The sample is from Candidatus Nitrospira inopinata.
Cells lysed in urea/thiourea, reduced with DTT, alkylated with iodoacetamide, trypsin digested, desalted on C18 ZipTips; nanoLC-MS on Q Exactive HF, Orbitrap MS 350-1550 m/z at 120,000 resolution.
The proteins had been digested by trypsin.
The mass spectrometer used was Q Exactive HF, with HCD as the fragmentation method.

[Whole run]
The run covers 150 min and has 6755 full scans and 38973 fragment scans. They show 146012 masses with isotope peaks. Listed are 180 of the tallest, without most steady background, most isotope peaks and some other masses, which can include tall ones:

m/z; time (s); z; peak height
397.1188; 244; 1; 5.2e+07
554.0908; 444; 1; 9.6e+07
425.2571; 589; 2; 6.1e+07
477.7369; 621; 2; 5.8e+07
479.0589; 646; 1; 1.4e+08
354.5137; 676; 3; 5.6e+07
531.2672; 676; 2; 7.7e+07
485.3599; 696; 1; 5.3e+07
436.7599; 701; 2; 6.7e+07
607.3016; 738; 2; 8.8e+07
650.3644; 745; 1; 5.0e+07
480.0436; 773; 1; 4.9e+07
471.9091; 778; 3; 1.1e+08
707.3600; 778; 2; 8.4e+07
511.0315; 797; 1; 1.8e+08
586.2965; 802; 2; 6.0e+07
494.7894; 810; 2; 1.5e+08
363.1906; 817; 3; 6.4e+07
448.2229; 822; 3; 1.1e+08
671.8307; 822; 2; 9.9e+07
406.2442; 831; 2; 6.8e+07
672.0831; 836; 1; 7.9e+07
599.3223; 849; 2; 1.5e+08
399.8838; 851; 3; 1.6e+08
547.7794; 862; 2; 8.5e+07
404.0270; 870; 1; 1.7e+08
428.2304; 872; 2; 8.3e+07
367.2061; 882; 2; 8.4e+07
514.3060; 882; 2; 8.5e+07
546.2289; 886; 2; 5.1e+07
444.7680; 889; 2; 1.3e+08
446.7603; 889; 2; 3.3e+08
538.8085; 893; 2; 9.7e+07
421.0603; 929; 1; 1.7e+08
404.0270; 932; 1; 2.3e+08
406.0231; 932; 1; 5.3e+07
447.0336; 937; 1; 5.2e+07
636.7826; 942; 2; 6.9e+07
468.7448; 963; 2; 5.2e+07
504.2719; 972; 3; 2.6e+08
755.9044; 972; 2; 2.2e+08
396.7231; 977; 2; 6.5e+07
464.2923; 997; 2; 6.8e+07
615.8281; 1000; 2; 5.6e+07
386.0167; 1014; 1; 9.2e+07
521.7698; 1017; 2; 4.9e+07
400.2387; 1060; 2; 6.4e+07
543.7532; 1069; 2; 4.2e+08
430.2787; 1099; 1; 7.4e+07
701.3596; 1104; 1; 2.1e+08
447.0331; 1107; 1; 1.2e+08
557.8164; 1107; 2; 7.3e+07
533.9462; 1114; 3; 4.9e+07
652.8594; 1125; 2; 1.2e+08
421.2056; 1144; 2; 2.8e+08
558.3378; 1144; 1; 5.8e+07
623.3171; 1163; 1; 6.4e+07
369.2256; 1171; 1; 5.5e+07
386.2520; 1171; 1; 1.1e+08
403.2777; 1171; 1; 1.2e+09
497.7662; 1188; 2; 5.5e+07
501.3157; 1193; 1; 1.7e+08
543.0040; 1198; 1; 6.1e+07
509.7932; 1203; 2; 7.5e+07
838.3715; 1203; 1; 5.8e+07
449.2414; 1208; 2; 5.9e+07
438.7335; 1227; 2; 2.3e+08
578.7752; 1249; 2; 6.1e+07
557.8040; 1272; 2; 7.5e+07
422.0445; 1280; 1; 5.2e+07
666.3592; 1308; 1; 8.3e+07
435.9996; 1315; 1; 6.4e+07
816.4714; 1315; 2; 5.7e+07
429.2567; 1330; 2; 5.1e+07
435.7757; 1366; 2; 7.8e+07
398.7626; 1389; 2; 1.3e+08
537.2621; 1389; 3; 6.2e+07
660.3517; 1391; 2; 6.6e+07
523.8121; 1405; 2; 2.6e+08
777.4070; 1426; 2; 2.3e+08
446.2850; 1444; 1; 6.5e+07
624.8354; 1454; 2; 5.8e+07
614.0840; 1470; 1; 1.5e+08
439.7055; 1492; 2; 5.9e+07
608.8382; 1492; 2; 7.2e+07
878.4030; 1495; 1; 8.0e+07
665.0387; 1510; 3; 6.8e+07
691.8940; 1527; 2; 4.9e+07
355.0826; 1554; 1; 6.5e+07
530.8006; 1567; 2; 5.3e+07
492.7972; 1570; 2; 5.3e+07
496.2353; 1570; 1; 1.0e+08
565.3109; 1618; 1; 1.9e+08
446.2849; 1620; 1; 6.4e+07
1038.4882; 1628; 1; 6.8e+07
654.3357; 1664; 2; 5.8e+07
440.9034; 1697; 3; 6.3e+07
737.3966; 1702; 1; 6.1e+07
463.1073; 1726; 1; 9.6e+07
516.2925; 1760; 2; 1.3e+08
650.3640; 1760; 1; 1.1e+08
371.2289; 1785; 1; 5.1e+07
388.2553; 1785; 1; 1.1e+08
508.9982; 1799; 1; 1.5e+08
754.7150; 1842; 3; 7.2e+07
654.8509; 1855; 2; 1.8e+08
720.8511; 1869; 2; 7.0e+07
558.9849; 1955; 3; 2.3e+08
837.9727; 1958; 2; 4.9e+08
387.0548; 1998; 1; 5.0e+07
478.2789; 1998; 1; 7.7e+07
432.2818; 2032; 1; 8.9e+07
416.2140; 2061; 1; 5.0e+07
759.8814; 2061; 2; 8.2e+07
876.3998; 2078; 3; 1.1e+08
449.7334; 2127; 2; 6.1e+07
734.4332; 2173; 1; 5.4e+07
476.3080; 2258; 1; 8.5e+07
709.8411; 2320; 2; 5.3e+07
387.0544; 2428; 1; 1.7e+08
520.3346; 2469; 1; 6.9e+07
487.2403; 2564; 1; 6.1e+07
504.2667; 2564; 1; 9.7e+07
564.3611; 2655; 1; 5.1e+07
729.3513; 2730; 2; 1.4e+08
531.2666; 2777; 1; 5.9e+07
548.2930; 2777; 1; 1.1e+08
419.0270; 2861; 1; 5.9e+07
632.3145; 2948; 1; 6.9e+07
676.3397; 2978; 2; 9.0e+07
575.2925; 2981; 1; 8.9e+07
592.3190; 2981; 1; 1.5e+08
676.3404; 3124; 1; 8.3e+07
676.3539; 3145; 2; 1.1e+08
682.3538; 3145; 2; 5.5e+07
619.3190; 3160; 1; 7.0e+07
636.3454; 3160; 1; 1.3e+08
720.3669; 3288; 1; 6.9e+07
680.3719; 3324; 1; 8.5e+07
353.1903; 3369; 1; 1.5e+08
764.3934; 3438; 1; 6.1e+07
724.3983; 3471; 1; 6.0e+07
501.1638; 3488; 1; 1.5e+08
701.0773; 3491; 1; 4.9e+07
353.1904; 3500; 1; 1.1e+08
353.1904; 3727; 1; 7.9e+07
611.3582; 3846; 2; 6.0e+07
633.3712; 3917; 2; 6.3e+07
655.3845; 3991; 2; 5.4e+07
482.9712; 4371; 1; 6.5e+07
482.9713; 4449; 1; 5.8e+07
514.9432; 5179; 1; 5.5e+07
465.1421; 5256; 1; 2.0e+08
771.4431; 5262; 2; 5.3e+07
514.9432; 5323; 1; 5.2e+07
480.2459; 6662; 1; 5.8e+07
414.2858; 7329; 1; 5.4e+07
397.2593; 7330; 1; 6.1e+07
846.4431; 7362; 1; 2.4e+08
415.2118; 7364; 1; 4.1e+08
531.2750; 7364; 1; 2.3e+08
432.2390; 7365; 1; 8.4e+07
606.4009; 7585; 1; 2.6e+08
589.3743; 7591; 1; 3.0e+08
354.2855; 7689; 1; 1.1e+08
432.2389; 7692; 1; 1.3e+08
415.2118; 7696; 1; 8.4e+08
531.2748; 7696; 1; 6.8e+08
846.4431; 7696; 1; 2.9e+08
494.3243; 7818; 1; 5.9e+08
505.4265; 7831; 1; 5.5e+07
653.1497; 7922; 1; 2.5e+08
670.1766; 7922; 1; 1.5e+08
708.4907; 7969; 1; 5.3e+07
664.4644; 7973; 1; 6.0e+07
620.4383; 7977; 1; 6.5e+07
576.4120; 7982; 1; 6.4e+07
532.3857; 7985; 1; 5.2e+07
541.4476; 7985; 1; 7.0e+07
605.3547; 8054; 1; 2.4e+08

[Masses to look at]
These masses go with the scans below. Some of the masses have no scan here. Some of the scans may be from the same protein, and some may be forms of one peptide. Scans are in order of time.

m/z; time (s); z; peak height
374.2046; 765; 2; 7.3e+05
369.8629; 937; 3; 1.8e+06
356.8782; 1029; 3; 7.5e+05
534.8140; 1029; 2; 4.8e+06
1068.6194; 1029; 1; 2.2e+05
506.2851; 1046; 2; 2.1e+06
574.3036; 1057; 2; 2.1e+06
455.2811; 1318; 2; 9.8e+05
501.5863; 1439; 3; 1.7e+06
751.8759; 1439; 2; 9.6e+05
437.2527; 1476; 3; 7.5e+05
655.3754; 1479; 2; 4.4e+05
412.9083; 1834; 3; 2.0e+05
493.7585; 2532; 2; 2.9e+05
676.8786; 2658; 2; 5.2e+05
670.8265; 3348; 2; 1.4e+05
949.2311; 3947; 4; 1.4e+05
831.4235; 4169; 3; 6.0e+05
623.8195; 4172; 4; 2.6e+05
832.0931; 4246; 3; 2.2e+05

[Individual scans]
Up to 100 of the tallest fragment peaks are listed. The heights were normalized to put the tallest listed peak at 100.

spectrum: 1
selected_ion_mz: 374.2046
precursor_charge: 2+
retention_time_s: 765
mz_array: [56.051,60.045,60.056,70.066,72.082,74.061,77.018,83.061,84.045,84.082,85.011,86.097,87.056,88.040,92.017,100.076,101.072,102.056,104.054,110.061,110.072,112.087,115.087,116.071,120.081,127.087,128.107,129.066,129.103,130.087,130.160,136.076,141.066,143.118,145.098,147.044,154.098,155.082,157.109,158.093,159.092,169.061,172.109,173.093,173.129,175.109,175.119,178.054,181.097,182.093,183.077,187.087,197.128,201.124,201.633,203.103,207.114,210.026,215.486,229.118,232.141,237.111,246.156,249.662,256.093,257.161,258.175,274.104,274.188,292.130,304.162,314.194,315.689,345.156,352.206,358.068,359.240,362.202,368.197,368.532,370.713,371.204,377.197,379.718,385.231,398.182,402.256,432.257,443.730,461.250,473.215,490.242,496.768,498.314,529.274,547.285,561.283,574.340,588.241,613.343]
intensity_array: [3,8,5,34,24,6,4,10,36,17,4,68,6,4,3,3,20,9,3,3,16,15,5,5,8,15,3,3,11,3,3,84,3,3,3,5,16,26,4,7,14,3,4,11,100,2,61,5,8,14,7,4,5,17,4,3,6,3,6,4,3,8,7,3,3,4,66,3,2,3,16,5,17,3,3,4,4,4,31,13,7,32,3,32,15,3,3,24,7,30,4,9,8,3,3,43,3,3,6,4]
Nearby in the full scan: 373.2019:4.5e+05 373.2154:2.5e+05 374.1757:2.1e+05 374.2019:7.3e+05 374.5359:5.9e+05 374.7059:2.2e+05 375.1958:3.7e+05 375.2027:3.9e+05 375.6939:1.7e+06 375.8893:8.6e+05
Suggested sequence: SLDSAVR
Estimated probability: 0.90
Next best: -
Protein: Nitrogen assimilation regulatory protein for GlnL, GlnE, and AmtB (glnK, A0A0S4KSL5, Candidatus Nitrospira)
Matched peaks: 60.045 [a1]; 72.082 [V immonium]; 86.097 [L/I immonium]; 88.040 [D immonium]; 112.087 [R-NH3 immonium]; 157.109 [y1-H2O]; 158.093 [y1-NH3]; 173.129 [a2]; 175.119 [y1]; 201.124 [b2]; 256.093 [int. DSA-H2O]; 257.161 [y2-NH3]; 274.104 [int. DSA]; 274.188 [y2]; 432.257 [y4]; 529.274 [y5-H2O]; 547.285 [y5]

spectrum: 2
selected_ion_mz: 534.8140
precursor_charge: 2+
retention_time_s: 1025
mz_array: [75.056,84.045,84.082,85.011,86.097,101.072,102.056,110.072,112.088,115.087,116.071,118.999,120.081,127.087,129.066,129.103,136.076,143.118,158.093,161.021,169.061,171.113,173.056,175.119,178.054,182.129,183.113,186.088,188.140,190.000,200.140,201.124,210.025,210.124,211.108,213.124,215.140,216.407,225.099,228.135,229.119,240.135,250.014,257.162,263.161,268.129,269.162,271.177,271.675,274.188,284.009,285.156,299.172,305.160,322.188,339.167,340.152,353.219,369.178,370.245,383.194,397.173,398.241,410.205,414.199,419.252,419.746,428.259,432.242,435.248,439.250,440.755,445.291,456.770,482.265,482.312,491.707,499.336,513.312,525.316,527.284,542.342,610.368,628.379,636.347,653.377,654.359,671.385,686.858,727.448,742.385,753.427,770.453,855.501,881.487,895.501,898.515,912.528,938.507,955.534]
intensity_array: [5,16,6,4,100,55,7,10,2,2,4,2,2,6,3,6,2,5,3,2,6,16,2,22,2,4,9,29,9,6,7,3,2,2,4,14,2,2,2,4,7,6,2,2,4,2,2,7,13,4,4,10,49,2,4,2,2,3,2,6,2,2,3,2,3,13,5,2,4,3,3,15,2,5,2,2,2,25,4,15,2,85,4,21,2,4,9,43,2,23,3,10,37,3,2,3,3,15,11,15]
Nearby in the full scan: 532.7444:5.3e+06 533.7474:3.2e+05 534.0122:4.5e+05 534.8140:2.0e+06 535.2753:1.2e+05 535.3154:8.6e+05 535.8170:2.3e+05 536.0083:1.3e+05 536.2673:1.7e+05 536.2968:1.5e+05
Suggested sequence: IGQVEPK(carb)VR
Estimated probability: 0.90
Next best: -
Protein: Glutamyl-tRNA(Gln) amidotransferase subunit A (gatA, A0A0S4KVY0, Candidatus Nitrospira)
Matched peaks: 84.045 [E-H2O immonium]; 86.097 [L/I immonium]; 101.072 [Q immonium]; 102.056 [E immonium]; 112.088 [R-NH3 immonium]; 143.118 [a2]; 158.093 [y1-NH3]; 171.113 [b2]; 175.119 [y1]; 186.088 [int. GQ]; 200.140 [int. QV-CO]; 201.124 [int. VE-CO]; 211.108 [int. VE-H2O]; 228.135 [int. QV]; 229.119 [int. VE]; 257.162 [y2-NH3]; 263.161 [y4-NH3^2]; 269.162 [int. PK(carb)]; 271.177 [a3]; 271.675 [y4^2]; 274.188 [y2]; 285.156 [int. GQV]; 299.172 [b3]; 370.245 [a4]; 398.241 [b4]; 414.199 [int. GQVE]; 428.259 [y3-NH3]; 440.755 [y7-H2O^2]; 445.291 [y3]; 525.316 [y4-NH3]; 527.284 [b5]; 542.342 [y4]; 653.377 [y5-H2O]; 654.359 [y5-NH3]; 671.385 [y5]; 753.427 [y6-NH3]; 770.453 [y6]; 881.487 [y7-NH3]; 898.515 [y7]; 938.507 [y8-NH3]; 955.534 [y8]

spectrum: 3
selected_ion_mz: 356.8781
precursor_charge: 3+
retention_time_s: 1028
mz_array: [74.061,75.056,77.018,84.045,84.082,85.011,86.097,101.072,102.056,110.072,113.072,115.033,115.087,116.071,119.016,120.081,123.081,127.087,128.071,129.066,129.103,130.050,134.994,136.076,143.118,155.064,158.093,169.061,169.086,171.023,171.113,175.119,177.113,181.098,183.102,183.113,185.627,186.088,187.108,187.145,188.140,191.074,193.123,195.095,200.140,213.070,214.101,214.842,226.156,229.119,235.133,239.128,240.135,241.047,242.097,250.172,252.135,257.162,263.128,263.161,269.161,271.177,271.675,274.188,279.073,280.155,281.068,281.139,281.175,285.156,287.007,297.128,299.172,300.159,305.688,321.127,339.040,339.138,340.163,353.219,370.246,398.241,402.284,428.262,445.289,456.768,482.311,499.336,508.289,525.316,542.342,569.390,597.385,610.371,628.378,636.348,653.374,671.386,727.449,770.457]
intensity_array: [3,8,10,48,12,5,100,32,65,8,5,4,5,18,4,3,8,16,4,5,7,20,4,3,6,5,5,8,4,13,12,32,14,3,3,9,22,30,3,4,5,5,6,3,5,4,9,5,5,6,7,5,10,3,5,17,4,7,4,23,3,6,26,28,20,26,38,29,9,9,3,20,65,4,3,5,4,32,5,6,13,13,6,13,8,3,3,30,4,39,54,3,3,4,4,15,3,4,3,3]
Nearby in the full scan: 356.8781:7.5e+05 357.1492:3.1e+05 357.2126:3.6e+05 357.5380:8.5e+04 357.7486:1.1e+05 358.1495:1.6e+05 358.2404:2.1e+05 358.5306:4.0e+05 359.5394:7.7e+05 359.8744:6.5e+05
Same neutral mass as scan 2, at another charge and at about the same time. Recurring here: scan 2's b4, y1, y2, y3, y4, y4^2, y5 and y6.
Suggested sequence: IGQVEPK(carb)VR
Estimated probability: 0.90
Next best: -
Protein: Glutamyl-tRNA(Gln) amidotransferase subunit A (gatA, A0A0S4KVY0, Candidatus Nitrospira)
Matched peaks: 84.045 [E-H2O immonium]; 86.097 [L/I immonium]; 101.072 [Q immonium]; 102.056 [E immonium]; 143.118 [a2]; 158.093 [y1-NH3]; 171.113 [b2]; 175.119 [y1]; 257.162 [y2-NH3]; 263.161 [y4-NH3^2]; 271.177 [a3]; 271.675 [y4^2]; 274.188 [y2]; 285.156 [int. GQV]; 299.172 [b3]; 370.246 [a4]; 398.241 [b4]; 428.262 [y3-NH3]; 445.289 [y3]; 525.316 [y4-NH3]; 542.342 [y4]; 653.374 [y5-H2O]; 671.386 [y5]; 770.457 [y6]

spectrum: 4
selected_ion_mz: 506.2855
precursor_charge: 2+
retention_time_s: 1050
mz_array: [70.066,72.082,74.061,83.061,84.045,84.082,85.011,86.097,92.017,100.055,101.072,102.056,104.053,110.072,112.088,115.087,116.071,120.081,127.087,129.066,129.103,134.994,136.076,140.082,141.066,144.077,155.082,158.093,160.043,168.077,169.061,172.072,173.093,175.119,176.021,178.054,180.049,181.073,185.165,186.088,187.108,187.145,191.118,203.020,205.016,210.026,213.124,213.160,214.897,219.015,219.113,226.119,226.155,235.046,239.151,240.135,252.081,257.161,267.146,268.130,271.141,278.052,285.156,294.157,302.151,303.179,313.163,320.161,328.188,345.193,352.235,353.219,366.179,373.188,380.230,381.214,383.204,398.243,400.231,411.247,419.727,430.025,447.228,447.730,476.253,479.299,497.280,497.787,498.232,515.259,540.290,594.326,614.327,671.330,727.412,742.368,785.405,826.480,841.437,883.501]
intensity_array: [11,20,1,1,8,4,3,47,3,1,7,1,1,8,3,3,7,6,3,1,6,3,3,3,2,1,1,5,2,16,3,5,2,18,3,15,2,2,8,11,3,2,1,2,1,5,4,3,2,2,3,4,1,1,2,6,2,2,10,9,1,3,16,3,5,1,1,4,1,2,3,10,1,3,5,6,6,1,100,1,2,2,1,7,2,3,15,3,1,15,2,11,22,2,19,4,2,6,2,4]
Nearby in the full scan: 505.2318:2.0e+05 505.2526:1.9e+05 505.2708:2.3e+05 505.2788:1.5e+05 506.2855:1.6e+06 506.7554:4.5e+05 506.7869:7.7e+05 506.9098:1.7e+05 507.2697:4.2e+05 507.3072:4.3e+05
Suggested sequence: QGVIVDPQR
Estimated probability: 0.99
Next best: -
Protein: Glycine--tRNA ligase beta subunit (glyS, A0A0S4KTQ3, Candidatus Nitrospira)
Matched peaks: 70.066 [P immonium]; 72.082 [V immonium]; 84.045 [Q-NH3 immonium]; 86.097 [L/I immonium]; 101.072 [a1]; 112.088 [R-NH3 immonium]; 158.093 [a2]; 168.077 [b2-H2O]; 169.061 [b2-NH3]; 175.119 [y1]; 185.165 [int. VI-CO]; 186.088 [b2]; 213.160 [int. VI]; 226.119 [int. PQ]; 257.161 [a3]; 267.146 [b3-H2O]; 268.130 [b3-NH3]; 285.156 [b3]; 303.179 [y2]; 328.188 [int. IVD]; 380.230 [b4-H2O]; 381.214 [b4-NH3]; 383.204 [y3-NH3]; 398.243 [b4]; 400.231 [y3]; 479.299 [b5-H2O]; 497.280 [parent-H2O^2]; 498.232 [y4-NH3]; 515.259 [y4]; 594.326 [b6-H2O]; 614.327 [y5]; 727.412 [y6]; 826.480 [y7]; 883.501 [y8]

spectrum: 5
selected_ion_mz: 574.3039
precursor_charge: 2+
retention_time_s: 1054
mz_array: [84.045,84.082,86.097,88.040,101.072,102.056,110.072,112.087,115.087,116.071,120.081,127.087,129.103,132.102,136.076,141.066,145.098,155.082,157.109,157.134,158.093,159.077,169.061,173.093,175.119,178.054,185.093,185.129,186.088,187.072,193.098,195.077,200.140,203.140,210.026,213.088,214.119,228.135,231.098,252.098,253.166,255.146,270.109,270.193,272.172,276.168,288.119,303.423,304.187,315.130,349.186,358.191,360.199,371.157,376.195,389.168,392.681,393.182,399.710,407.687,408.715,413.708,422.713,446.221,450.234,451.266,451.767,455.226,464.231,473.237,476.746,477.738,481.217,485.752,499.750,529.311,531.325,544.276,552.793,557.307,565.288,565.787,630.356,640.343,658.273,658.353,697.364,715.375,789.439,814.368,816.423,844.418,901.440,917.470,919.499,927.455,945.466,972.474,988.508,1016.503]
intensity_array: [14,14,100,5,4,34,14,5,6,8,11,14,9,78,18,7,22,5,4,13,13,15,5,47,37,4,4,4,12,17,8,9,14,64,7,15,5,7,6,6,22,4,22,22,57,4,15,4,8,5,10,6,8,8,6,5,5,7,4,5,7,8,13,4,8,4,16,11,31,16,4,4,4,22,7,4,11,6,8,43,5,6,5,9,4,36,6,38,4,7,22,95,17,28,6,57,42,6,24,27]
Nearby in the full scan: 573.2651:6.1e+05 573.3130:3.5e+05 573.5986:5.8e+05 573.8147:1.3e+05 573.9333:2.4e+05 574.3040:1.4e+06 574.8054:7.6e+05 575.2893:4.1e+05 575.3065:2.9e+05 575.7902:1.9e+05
Suggested sequence: IRTGETGETAL
Estimated probability: 0.99
Next best: -
Protein: Nitrogen assimilation regulatory protein for GlnL, GlnE, and AmtB (glnK, A0A0S4KSL5, Candidatus Nitrospira)
Matched peaks: 84.045 [E-H2O immonium]; 86.097 [L/I immonium]; 102.056 [E immonium]; 112.087 [R-NH3 immonium]; 132.102 [y1]; 141.066 [int. TG-H2O]; 145.098 [int. TA-CO]; 155.082 [int. TA-H2O]; 159.077 [int. TG]; 169.061 [int. GE-H2O]; 173.093 [int. TA]; 185.129 [y2-H2O]; 187.072 [int. GE]; 203.140 [y2]; 213.088 [int. ET-H2O]; 231.098 [int. ET]; 253.166 [b2-NH3]; 270.109 [int. TGE-H2O]; 270.193 [b2]; 288.119 [int. TGE]; 304.187 [y3]; 349.186 [b7-H2O^2]; 358.191 [b7^2]; 389.168 [int. TGET]; 413.708 [b8-H2O^2]; 422.713 [b8^2]; 464.231 [b9-H2O^2]; 473.237 [b9^2]; 499.750 [b10-H2O^2]; 529.311 [a5]; 557.307 [b5]; 565.787 [parent-NH3^2]; 630.356 [a6]; 640.343 [b6-H2O]; 658.353 [b6]; 697.364 [b7-H2O]; 715.375 [b7]; 816.423 [a8]; 844.418 [b8]; 917.470 [a9]; 927.455 [b9-H2O]; 945.466 [b9]; 988.508 [a10]; 1016.503 [b10]

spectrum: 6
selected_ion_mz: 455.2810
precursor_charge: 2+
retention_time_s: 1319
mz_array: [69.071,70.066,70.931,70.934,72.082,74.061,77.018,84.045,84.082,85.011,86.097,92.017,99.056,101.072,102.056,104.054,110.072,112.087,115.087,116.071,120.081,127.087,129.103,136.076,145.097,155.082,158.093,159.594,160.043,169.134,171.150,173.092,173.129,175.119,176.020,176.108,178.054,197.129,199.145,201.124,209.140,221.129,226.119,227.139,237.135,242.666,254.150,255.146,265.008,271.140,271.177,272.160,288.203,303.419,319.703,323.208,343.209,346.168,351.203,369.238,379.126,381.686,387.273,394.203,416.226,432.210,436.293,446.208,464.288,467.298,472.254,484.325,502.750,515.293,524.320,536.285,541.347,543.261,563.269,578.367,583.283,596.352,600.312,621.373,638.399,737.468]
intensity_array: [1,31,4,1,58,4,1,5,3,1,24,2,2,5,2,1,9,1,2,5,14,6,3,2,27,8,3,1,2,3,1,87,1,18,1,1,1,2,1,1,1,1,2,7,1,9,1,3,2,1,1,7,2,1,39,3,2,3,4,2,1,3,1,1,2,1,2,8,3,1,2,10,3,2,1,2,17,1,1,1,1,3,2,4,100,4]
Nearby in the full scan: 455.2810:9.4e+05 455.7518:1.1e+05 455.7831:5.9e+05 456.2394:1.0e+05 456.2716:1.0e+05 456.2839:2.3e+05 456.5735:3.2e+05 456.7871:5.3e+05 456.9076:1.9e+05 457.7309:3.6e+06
Suggested sequence: TAVPGPVLR
Estimated probability: 0.99
Next best: -
Protein: Uncharacterized protein (NITINOP_2521, A0A0S4KTW8, Candidatus Nitrospira)
Matched peaks: 70.066 [P immonium]; 72.082 [V immonium]; 74.061 [a1]; 86.097 [L/I immonium]; 112.087 [R-NH3 immonium]; 145.097 [a2]; 155.082 [b2-H2O]; 158.093 [y1-NH3]; 169.134 [int. VP-CO]; 173.092 [b2]; 175.119 [y1]; 197.129 [int. VP]; 242.666 [y4^2]; 254.150 [b3-H2O]; 271.177 [y5^2]; 272.160 [b3]; 288.203 [y2]; 319.703 [y6^2]; 351.203 [b4-H2O]; 369.238 [y7^2]; 387.273 [y3]; 464.288 [int. PGPVL]; 467.298 [y4-NH3]; 484.325 [y4]; 524.320 [y5-NH3]; 541.347 [y5]; 621.373 [y6-NH3]; 638.399 [y6]; 737.468 [y7]

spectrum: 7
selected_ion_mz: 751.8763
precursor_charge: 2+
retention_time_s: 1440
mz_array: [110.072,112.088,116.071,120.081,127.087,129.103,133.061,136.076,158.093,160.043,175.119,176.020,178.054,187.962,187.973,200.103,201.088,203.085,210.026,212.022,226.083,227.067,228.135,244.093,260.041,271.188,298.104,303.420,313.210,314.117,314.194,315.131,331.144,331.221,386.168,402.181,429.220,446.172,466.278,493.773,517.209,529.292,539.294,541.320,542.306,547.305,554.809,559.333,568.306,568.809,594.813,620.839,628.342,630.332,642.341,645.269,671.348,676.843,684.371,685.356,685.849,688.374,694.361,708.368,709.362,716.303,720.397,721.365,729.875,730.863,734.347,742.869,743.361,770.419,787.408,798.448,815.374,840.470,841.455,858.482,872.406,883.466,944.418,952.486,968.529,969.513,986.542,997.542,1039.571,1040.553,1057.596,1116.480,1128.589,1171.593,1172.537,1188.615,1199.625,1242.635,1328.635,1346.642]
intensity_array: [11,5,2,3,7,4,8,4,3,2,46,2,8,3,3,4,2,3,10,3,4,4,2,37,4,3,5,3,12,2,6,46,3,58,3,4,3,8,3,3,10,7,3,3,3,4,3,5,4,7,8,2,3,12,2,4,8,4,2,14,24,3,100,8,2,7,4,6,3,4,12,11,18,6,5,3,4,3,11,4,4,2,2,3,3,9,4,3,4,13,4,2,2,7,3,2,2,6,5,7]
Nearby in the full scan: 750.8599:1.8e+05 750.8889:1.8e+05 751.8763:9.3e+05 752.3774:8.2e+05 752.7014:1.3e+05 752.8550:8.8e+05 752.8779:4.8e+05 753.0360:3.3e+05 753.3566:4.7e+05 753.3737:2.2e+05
Suggested sequence: DQAMAQAVELDRR
Estimated probability: 0.99
Next best: -
Protein: Glutamyl-tRNA(Gln) amidotransferase subunit A (gatA, A0A0S4KVY0, Candidatus Nitrospira)
Matched peaks: 112.088 [R-NH3 immonium]; 158.093 [y1-NH3]; 175.119 [y1]; 200.103 [int. QA]; 203.085 [int. AM]; 226.083 [b2-H2O]; 227.067 [b2-NH3]; 244.093 [b2]; 298.104 [b3-NH3]; 313.210 [y2-H2O]; 314.194 [y2-NH3]; 315.131 [b3]; 331.144 [int. QAM]; 331.221 [y2]; 402.181 [int. QAMA]; 429.220 [y3-NH3]; 446.172 [b4]; 493.773 [y8^2]; 517.209 [b5]; 529.292 [y9^2]; 541.320 [y4-H2O]; 542.306 [y4-NH3]; 559.333 [y4]; 594.813 [y10^2]; 630.332 [y11^2]; 645.269 [b6]; 671.348 [y5-NH3]; 685.356 [y12-H2O^2]; 685.849 [y12-NH3^2]; 688.374 [y5]; 694.361 [y12^2]; 716.303 [b7]; 742.869 [parent-H2O^2]; 743.361 [parent-NH3^2]; 770.419 [y6-NH3]; 815.374 [b8]; 840.470 [y7-H2O]; 841.455 [y7-NH3]; 858.482 [y7]; 944.418 [b9]; 968.529 [y8-H2O]; 969.513 [y8-NH3]; 986.542 [y8]; 1039.571 [y9-H2O]; 1040.553 [y9-NH3]; 1171.593 [y10-NH3]; 1172.537 [b11]; 1188.615 [y10]; 1242.635 [y11-NH3]; 1328.635 [b12]

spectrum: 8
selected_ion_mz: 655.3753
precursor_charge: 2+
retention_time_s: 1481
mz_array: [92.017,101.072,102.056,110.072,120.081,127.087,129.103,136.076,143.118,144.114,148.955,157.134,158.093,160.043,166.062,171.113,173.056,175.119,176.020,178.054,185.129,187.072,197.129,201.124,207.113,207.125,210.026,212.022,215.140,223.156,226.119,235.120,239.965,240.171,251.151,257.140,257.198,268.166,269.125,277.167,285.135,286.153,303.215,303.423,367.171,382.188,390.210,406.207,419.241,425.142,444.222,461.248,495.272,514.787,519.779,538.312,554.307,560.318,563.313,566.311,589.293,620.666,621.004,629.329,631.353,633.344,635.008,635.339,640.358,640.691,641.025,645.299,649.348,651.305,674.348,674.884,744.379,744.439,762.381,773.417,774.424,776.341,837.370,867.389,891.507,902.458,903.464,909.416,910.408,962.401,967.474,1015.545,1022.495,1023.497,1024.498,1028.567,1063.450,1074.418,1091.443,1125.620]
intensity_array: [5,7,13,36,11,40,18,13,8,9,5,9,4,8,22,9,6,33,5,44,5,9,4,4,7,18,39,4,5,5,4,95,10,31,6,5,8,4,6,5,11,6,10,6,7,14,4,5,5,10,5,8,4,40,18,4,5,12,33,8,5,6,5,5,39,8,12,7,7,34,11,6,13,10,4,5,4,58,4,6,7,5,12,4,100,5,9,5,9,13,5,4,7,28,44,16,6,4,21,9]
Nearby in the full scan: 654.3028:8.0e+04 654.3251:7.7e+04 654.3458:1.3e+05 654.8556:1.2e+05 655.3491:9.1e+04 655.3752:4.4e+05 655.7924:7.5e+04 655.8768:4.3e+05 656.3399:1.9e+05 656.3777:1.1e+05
Suggested sequence: LAPHFIAVANTR
Estimated probability: 0.99
Next best: -
Protein: Glycine--tRNA ligase beta subunit (glyS, A0A0S4KTQ3, Candidatus Nitrospira)
Matched peaks: 110.072 [H immonium]; 120.081 [F immonium]; 157.134 [a2]; 158.093 [y1-NH3]; 175.119 [y1]; 185.129 [b2]; 382.188 [int. PHF]; 390.210 [y3]; 419.241 [b4]; 444.222 [y4-NH3]; 461.248 [y4]; 495.272 [int. PHFI]; 514.787 [y9^2]; 538.312 [a5]; 554.307 [y10-H2O^2]; 560.318 [y5]; 563.313 [y10^2]; 566.311 [b5]; 631.353 [y6]; 744.439 [y7]; 891.507 [y8]; 1028.567 [y9]; 1125.620 [y10]

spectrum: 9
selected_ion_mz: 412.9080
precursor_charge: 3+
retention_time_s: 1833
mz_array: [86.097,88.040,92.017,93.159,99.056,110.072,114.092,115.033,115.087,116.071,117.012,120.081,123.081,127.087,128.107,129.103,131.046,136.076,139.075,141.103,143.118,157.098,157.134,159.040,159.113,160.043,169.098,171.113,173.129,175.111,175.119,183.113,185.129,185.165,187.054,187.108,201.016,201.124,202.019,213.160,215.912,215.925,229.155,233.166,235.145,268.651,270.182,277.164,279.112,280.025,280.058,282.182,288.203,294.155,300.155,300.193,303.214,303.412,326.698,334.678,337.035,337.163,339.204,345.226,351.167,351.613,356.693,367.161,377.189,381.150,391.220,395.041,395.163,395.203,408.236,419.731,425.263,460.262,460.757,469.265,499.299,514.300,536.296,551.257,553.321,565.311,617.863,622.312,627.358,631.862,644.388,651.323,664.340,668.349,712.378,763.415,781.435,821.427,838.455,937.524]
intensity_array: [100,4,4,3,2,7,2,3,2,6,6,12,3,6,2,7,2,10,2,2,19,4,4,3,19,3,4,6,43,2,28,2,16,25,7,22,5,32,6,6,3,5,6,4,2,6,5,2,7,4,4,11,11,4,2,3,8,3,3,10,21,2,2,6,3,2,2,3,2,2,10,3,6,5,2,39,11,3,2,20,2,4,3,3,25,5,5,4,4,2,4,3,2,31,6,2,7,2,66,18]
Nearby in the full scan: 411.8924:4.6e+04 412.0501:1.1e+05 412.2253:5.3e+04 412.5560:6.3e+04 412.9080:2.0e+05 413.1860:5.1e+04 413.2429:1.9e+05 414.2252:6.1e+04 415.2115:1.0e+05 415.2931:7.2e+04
Suggested sequence: VSLVGLDQHLR
Estimated probability: 0.99
Next best: -
Protein: Flagellin (NITINOP_2158, A0A0S4KVF9, Candidatus Nitrospira)
Matched peaks: 86.097 [L/I immonium]; 88.040 [D immonium]; 110.072 [H immonium]; 129.103 [int. VG-CO]; 143.118 [int. GL-CO]; 157.098 [int. VG]; 159.113 [a2]; 169.098 [b2-H2O]; 171.113 [int. GL]; 173.129 [int. SL-CO]; 175.119 [y1]; 183.113 [int. SL-H2O]; 185.165 [int. LV-CO]; 187.108 [b2]; 201.124 [int. SL]; 213.160 [int. LV]; 268.651 [y4-NH3^2]; 270.182 [int. LVG]; 277.164 [y4^2]; 282.182 [b3-H2O]; 288.203 [y2]; 300.193 [b3]; 334.678 [y5^2]; 381.150 [int. DQH]; 391.220 [y6^2]; 408.236 [y3-NH3]; 419.731 [y7^2]; 425.263 [y3]; 460.262 [y8-H2O^2]; 460.757 [y8-NH3^2]; 469.265 [y8^2]; 536.296 [y4-NH3]; 553.321 [y4]; 651.323 [y5-NH3]; 668.349 [y5]; 781.435 [y6]; 821.427 [y7-NH3]; 838.455 [y7]; 937.524 [y8]

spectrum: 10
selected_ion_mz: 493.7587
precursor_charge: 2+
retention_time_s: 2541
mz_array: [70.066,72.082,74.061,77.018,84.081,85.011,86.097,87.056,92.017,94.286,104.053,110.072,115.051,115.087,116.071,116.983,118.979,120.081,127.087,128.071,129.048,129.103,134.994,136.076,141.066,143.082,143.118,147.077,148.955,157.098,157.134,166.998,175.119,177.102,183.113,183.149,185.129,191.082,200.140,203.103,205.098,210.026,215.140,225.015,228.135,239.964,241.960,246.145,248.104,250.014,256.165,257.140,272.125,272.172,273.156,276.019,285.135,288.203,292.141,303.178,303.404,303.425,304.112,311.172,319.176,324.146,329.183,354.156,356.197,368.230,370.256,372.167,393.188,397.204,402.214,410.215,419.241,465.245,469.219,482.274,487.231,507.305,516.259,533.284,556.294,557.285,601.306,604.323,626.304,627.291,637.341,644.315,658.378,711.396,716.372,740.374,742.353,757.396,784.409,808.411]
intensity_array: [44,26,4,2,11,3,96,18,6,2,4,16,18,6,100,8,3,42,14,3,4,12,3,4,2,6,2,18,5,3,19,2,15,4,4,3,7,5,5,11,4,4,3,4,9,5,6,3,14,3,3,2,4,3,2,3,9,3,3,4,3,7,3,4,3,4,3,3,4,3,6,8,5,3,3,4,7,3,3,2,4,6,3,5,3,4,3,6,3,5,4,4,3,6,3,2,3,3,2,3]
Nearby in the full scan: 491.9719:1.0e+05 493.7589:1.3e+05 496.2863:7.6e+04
Suggested sequence: none found

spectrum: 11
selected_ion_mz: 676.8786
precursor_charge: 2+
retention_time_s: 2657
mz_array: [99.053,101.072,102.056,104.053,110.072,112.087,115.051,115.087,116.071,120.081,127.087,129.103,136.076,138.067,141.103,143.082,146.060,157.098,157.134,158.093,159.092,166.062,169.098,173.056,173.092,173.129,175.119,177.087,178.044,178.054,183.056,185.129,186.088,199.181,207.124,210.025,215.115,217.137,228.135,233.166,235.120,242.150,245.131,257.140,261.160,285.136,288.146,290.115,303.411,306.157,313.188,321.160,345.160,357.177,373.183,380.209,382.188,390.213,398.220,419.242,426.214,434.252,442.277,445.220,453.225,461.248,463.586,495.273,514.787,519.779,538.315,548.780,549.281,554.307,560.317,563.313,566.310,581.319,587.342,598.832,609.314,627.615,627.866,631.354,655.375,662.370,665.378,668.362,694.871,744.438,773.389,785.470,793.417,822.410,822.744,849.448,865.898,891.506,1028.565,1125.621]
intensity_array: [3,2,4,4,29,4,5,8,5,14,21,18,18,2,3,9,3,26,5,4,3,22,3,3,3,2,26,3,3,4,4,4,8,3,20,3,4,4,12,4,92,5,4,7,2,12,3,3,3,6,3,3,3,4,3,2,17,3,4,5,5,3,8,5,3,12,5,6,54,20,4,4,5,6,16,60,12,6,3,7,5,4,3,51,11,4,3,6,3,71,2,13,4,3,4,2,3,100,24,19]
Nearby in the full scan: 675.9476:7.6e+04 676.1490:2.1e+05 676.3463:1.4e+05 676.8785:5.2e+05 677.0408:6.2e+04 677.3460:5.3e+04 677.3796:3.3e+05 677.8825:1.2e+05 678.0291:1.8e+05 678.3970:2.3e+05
Compared with scan 8, the neutral mass is about 43.01 Da heavier. Shared peaks include that scan's y5, y6, y7, y8, y9, y9^2, y10 and y10^2. Moved by the same mass: scan 8's b2 to 228.135, b5 to 609.314.
Suggested sequence: (carb)-LAPHFIAVANTR
Estimated probability: 0.85
Next best: -
Protein: Glycine--tRNA ligase beta subunit (glyS, A0A0S4KTQ3, Candidatus Nitrospira)
Matched peaks: 110.072 [H immonium]; 112.087 [R-NH3 immonium]; 120.081 [F immonium]; 129.103 [a1]; 141.103 [int. AP-CO]; 157.098 [b1]; 157.134 [int. IA-CO]; 158.093 [y1-NH3]; 169.098 [int. AP]; 175.119 [y1]; 185.129 [int. IA]; 186.088 [int. AN]; 207.124 [int. PH-CO]; 228.135 [b2]; 233.166 [int. FI-CO]; 235.120 [int. PH]; 242.150 [int. AVA]; 257.140 [int. HF-CO]; 261.160 [int. FI]; 285.136 [int. HF]; 306.157 [int. APH]; 373.183 [y3-NH3]; 382.188 [int. PHF]; 390.213 [y3]; 398.220 [int. HFI]; 453.225 [int. APHF]; 461.248 [y4]; 495.273 [int. PHFI]; 514.787 [y9^2]; 554.307 [y10-H2O^2]; 560.317 [y5]; 563.313 [y10^2]; 566.310 [int. PHFIA]; 581.319 [a5]; 598.832 [y11^2]; 609.314 [b5]; 631.354 [y6]; 665.378 [int. PHFIAV]; 668.362 [parent-NH3^2]; 744.438 [y7]; 891.506 [y8]; 1028.565 [y9]; 1125.621 [y10]

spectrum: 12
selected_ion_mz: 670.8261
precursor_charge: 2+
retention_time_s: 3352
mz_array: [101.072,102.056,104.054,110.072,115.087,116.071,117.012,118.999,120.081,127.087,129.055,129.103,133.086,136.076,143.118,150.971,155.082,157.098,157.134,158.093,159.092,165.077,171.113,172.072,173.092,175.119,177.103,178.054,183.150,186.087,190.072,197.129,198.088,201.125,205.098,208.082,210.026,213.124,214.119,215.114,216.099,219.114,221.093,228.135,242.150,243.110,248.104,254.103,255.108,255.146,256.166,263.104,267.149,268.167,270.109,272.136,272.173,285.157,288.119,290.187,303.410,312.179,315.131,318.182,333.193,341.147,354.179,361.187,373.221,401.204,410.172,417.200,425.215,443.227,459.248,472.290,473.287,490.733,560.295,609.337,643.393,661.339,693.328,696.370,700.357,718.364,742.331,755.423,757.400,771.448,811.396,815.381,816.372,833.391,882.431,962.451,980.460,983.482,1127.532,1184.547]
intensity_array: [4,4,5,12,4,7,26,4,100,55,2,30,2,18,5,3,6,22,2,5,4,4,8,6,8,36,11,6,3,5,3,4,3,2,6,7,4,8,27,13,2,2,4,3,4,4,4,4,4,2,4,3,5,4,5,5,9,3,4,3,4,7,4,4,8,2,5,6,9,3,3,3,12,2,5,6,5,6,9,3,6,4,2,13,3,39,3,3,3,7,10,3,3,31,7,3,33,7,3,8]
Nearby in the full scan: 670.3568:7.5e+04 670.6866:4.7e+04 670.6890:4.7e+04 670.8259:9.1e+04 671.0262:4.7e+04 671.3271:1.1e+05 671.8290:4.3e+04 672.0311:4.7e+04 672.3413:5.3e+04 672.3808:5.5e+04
Suggested sequence: (carb)-LGFFDGTTFHR
Estimated probability: 0.90
Next best: -
Protein: Peptidyl-prolyl cis-trans isomerase (ppiC, A0A0S4KUQ0, Candidatus Nitrospira)
Matched peaks: 110.072 [H immonium]; 120.081 [F immonium]; 129.103 [a1]; 157.098 [b1]; 158.093 [y1-NH3]; 175.119 [y1]; 177.103 [int. GF-CO]; 205.098 [int. GF]; 214.119 [b2]; 263.104 [int. FD]; 312.179 [y2]; 333.193 [a3]; 361.187 [b3]; 410.172 [int. FFD]; 417.200 [y7^2]; 459.248 [y3]; 490.733 [y8^2]; 560.295 [y4]; 661.339 [y5]; 700.357 [y6-H2O]; 718.364 [y6]; 815.381 [y7-H2O]; 816.372 [y7-NH3]; 833.391 [y7]; 962.451 [y8-H2O]; 980.460 [y8]; 1127.532 [y9]; 1184.547 [y10]

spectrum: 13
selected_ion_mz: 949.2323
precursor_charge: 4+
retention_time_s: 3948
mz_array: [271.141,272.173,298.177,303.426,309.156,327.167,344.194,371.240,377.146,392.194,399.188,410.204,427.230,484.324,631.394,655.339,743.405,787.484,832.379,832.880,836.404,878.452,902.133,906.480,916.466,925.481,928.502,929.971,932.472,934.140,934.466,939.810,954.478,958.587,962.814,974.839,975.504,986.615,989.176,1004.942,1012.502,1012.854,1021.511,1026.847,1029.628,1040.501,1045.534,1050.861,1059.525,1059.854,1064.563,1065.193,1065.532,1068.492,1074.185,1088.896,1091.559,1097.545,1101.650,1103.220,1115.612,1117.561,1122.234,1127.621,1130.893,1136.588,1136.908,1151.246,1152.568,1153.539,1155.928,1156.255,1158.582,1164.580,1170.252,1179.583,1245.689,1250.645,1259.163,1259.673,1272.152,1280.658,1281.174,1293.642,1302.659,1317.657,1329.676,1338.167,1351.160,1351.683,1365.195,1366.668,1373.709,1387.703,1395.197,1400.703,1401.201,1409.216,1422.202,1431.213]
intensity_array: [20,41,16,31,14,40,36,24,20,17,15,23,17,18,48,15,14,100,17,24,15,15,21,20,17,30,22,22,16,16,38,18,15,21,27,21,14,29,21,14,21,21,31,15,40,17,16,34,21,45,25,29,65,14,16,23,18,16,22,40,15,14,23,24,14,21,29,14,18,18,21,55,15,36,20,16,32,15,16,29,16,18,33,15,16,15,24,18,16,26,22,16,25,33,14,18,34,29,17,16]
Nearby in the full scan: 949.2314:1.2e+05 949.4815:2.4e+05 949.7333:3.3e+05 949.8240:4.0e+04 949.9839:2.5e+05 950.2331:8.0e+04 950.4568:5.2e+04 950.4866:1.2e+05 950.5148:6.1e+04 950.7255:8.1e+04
Suggested sequence: unidentified

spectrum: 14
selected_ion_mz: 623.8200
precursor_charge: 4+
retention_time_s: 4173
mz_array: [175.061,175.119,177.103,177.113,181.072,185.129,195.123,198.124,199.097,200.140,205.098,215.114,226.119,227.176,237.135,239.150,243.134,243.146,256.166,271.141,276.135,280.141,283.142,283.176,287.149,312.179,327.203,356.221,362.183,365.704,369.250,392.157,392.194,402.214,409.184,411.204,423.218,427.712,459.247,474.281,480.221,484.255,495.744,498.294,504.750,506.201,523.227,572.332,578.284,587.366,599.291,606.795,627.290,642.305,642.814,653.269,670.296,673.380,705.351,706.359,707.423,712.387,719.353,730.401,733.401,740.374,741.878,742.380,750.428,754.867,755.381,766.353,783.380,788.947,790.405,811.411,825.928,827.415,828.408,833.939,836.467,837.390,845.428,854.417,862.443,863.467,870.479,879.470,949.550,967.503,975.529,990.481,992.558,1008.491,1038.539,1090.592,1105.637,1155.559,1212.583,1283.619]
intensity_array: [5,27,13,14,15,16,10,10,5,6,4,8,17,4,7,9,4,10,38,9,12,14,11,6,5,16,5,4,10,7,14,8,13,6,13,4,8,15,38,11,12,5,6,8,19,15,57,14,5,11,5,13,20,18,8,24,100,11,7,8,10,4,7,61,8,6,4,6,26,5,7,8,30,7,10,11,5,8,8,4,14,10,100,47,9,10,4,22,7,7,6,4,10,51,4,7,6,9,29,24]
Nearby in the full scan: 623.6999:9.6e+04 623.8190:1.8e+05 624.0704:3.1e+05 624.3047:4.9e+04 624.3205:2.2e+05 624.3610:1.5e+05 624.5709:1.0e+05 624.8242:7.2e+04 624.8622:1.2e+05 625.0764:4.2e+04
Suggested sequence: HVENFLNLARLGFFDGTTFHR as its M+1 isotope
Estimated probability: 0.90
Next best: -
Protein: Peptidyl-prolyl cis-trans isomerase (ppiC, A0A0S4KUQ0, Candidatus Nitrospira)
Matched peaks: 175.119 [y1]; 237.135 [b2]; 312.179 [y2]; 427.712 [b7^2]; 459.247 [y3]; 480.221 [b4]; 484.255 [b8^2]; 599.291 [a5]; 627.290 [b5]; 740.374 [b6]; 837.390 [b7-NH3]; 854.417 [b7]; 967.503 [b8]; 1038.539 [b9]

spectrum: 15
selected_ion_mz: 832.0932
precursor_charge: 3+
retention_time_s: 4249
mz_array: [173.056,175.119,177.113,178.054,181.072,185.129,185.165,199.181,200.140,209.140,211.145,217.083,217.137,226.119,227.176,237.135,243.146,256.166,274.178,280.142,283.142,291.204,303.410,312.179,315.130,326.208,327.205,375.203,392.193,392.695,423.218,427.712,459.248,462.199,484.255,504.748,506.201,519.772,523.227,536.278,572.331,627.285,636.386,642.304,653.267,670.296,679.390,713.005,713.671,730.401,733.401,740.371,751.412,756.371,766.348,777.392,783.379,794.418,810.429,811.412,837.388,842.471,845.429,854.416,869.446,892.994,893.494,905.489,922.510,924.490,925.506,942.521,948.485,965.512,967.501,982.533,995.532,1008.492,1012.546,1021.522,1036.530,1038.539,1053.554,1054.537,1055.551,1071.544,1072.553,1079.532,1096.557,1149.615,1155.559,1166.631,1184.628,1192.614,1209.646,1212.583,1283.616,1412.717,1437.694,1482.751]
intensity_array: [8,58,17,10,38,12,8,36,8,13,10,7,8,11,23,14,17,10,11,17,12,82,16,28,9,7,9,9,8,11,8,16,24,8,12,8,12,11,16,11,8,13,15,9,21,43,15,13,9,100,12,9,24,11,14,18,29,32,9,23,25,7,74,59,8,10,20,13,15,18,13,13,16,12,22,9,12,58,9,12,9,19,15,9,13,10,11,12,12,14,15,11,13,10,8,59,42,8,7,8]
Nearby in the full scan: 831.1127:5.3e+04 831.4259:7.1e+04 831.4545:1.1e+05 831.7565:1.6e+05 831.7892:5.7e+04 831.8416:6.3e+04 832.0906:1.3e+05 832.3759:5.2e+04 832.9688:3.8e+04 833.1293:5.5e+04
Suggested sequence: HVENFLNLARLGFFDGTTFHR as its M+3 isotope
Estimated probability: 0.80
Next best: -
Protein: Peptidyl-prolyl cis-trans isomerase (ppiC, A0A0S4KUQ0, Candidatus Nitrospira), if the peptide is right
Matched peaks: 175.119 [y1]; 209.140 [a2]; 237.135 [b2]; 312.179 [y2]; 375.203 [int. NFL]; 427.712 [b7^2]; 459.248 [y3]; 484.255 [b8^2]; 519.772 [b9^2]; 627.285 [b5]; 740.371 [b6]; 810.429 [y14-H2O^2]; 837.388 [b7-NH3]; 854.416 [b7]; 924.490 [y16-NH3^2]; 967.501 [b8]; 1021.522 [b9-NH3]; 1038.539 [b9]

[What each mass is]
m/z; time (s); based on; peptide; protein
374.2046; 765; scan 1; SLDSAVR; glnK
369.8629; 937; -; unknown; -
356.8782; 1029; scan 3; IGQVEPK(carb)VR; gatA
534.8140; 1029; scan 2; IGQVEPK(carb)VR; gatA
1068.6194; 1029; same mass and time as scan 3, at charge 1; IGQVEPK(carb)VR; gatA
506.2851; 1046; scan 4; QGVIVDPQR; glyS
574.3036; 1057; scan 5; IRTGETGETAL; glnK
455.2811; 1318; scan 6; TAVPGPVLR; Uncharacterized protein (A0A0S4KTW8)
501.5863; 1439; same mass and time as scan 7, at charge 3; DQAMAQAVELDRR; gatA
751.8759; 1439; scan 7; DQAMAQAVELDRR; gatA
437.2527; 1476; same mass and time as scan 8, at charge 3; LAPHFIAVANTR; glyS
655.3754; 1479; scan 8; LAPHFIAVANTR; glyS
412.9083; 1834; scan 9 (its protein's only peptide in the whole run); VSLVGLDQHLR; Flagellin (A0A0S4KVF9) (rests on one peptide)
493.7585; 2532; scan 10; unknown; -
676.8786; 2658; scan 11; (carb)-LAPHFIAVANTR; glyS
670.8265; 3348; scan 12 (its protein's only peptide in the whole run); (carb)-LGFFDGTTFHR; ppiC (rests on one peptide)
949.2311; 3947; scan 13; unknown; -
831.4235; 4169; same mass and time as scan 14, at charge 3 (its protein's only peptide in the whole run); HVENFLNLARLGFFDGTTFHR as its M+1 isotope; ppiC (rests on one peptide)
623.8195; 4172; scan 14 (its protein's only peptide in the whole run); HVENFLNLARLGFFDGTTFHR as its M+1 isotope; ppiC (rests on one peptide)
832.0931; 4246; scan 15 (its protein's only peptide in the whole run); HVENFLNLARLGFFDGTTFHR as its M+3 isotope (uncertain); ppiC, if the peptide is right (rests on one peptide)

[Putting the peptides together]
- Scans 1 and 5: 2 peptides of Nitrogen assimilation regulatory protein for GlnL, GlnE, and AmtB (glnK, A0A0S4KSL5, Candidatus Nitrospira). These scans cover residues 95-112 of its 112 residues.
- Scans 2, 3 and 7: 2 peptides of Glutamyl-tRNA(Gln) amidotransferase subunit A (gatA, A0A0S4KVY0, Candidatus Nitrospira). These scans cover residues 33-41 and 49-61 of its 488 residues.
- Scans 4, 8 and 11: 2 peptides of Glycine--tRNA ligase beta subunit (glyS, A0A0S4KTQ3, Candidatus Nitrospira). These scans cover residues 235-243 and 320-331 of its 729 residues.
- Scans 12 and 14: 2 peptides of Peptidyl-prolyl cis-trans isomerase (ppiC, A0A0S4KUQ0, Candidatus Nitrospira). These scans cover residues 33-53 of its 173 residues. Scan 15 may belong here too.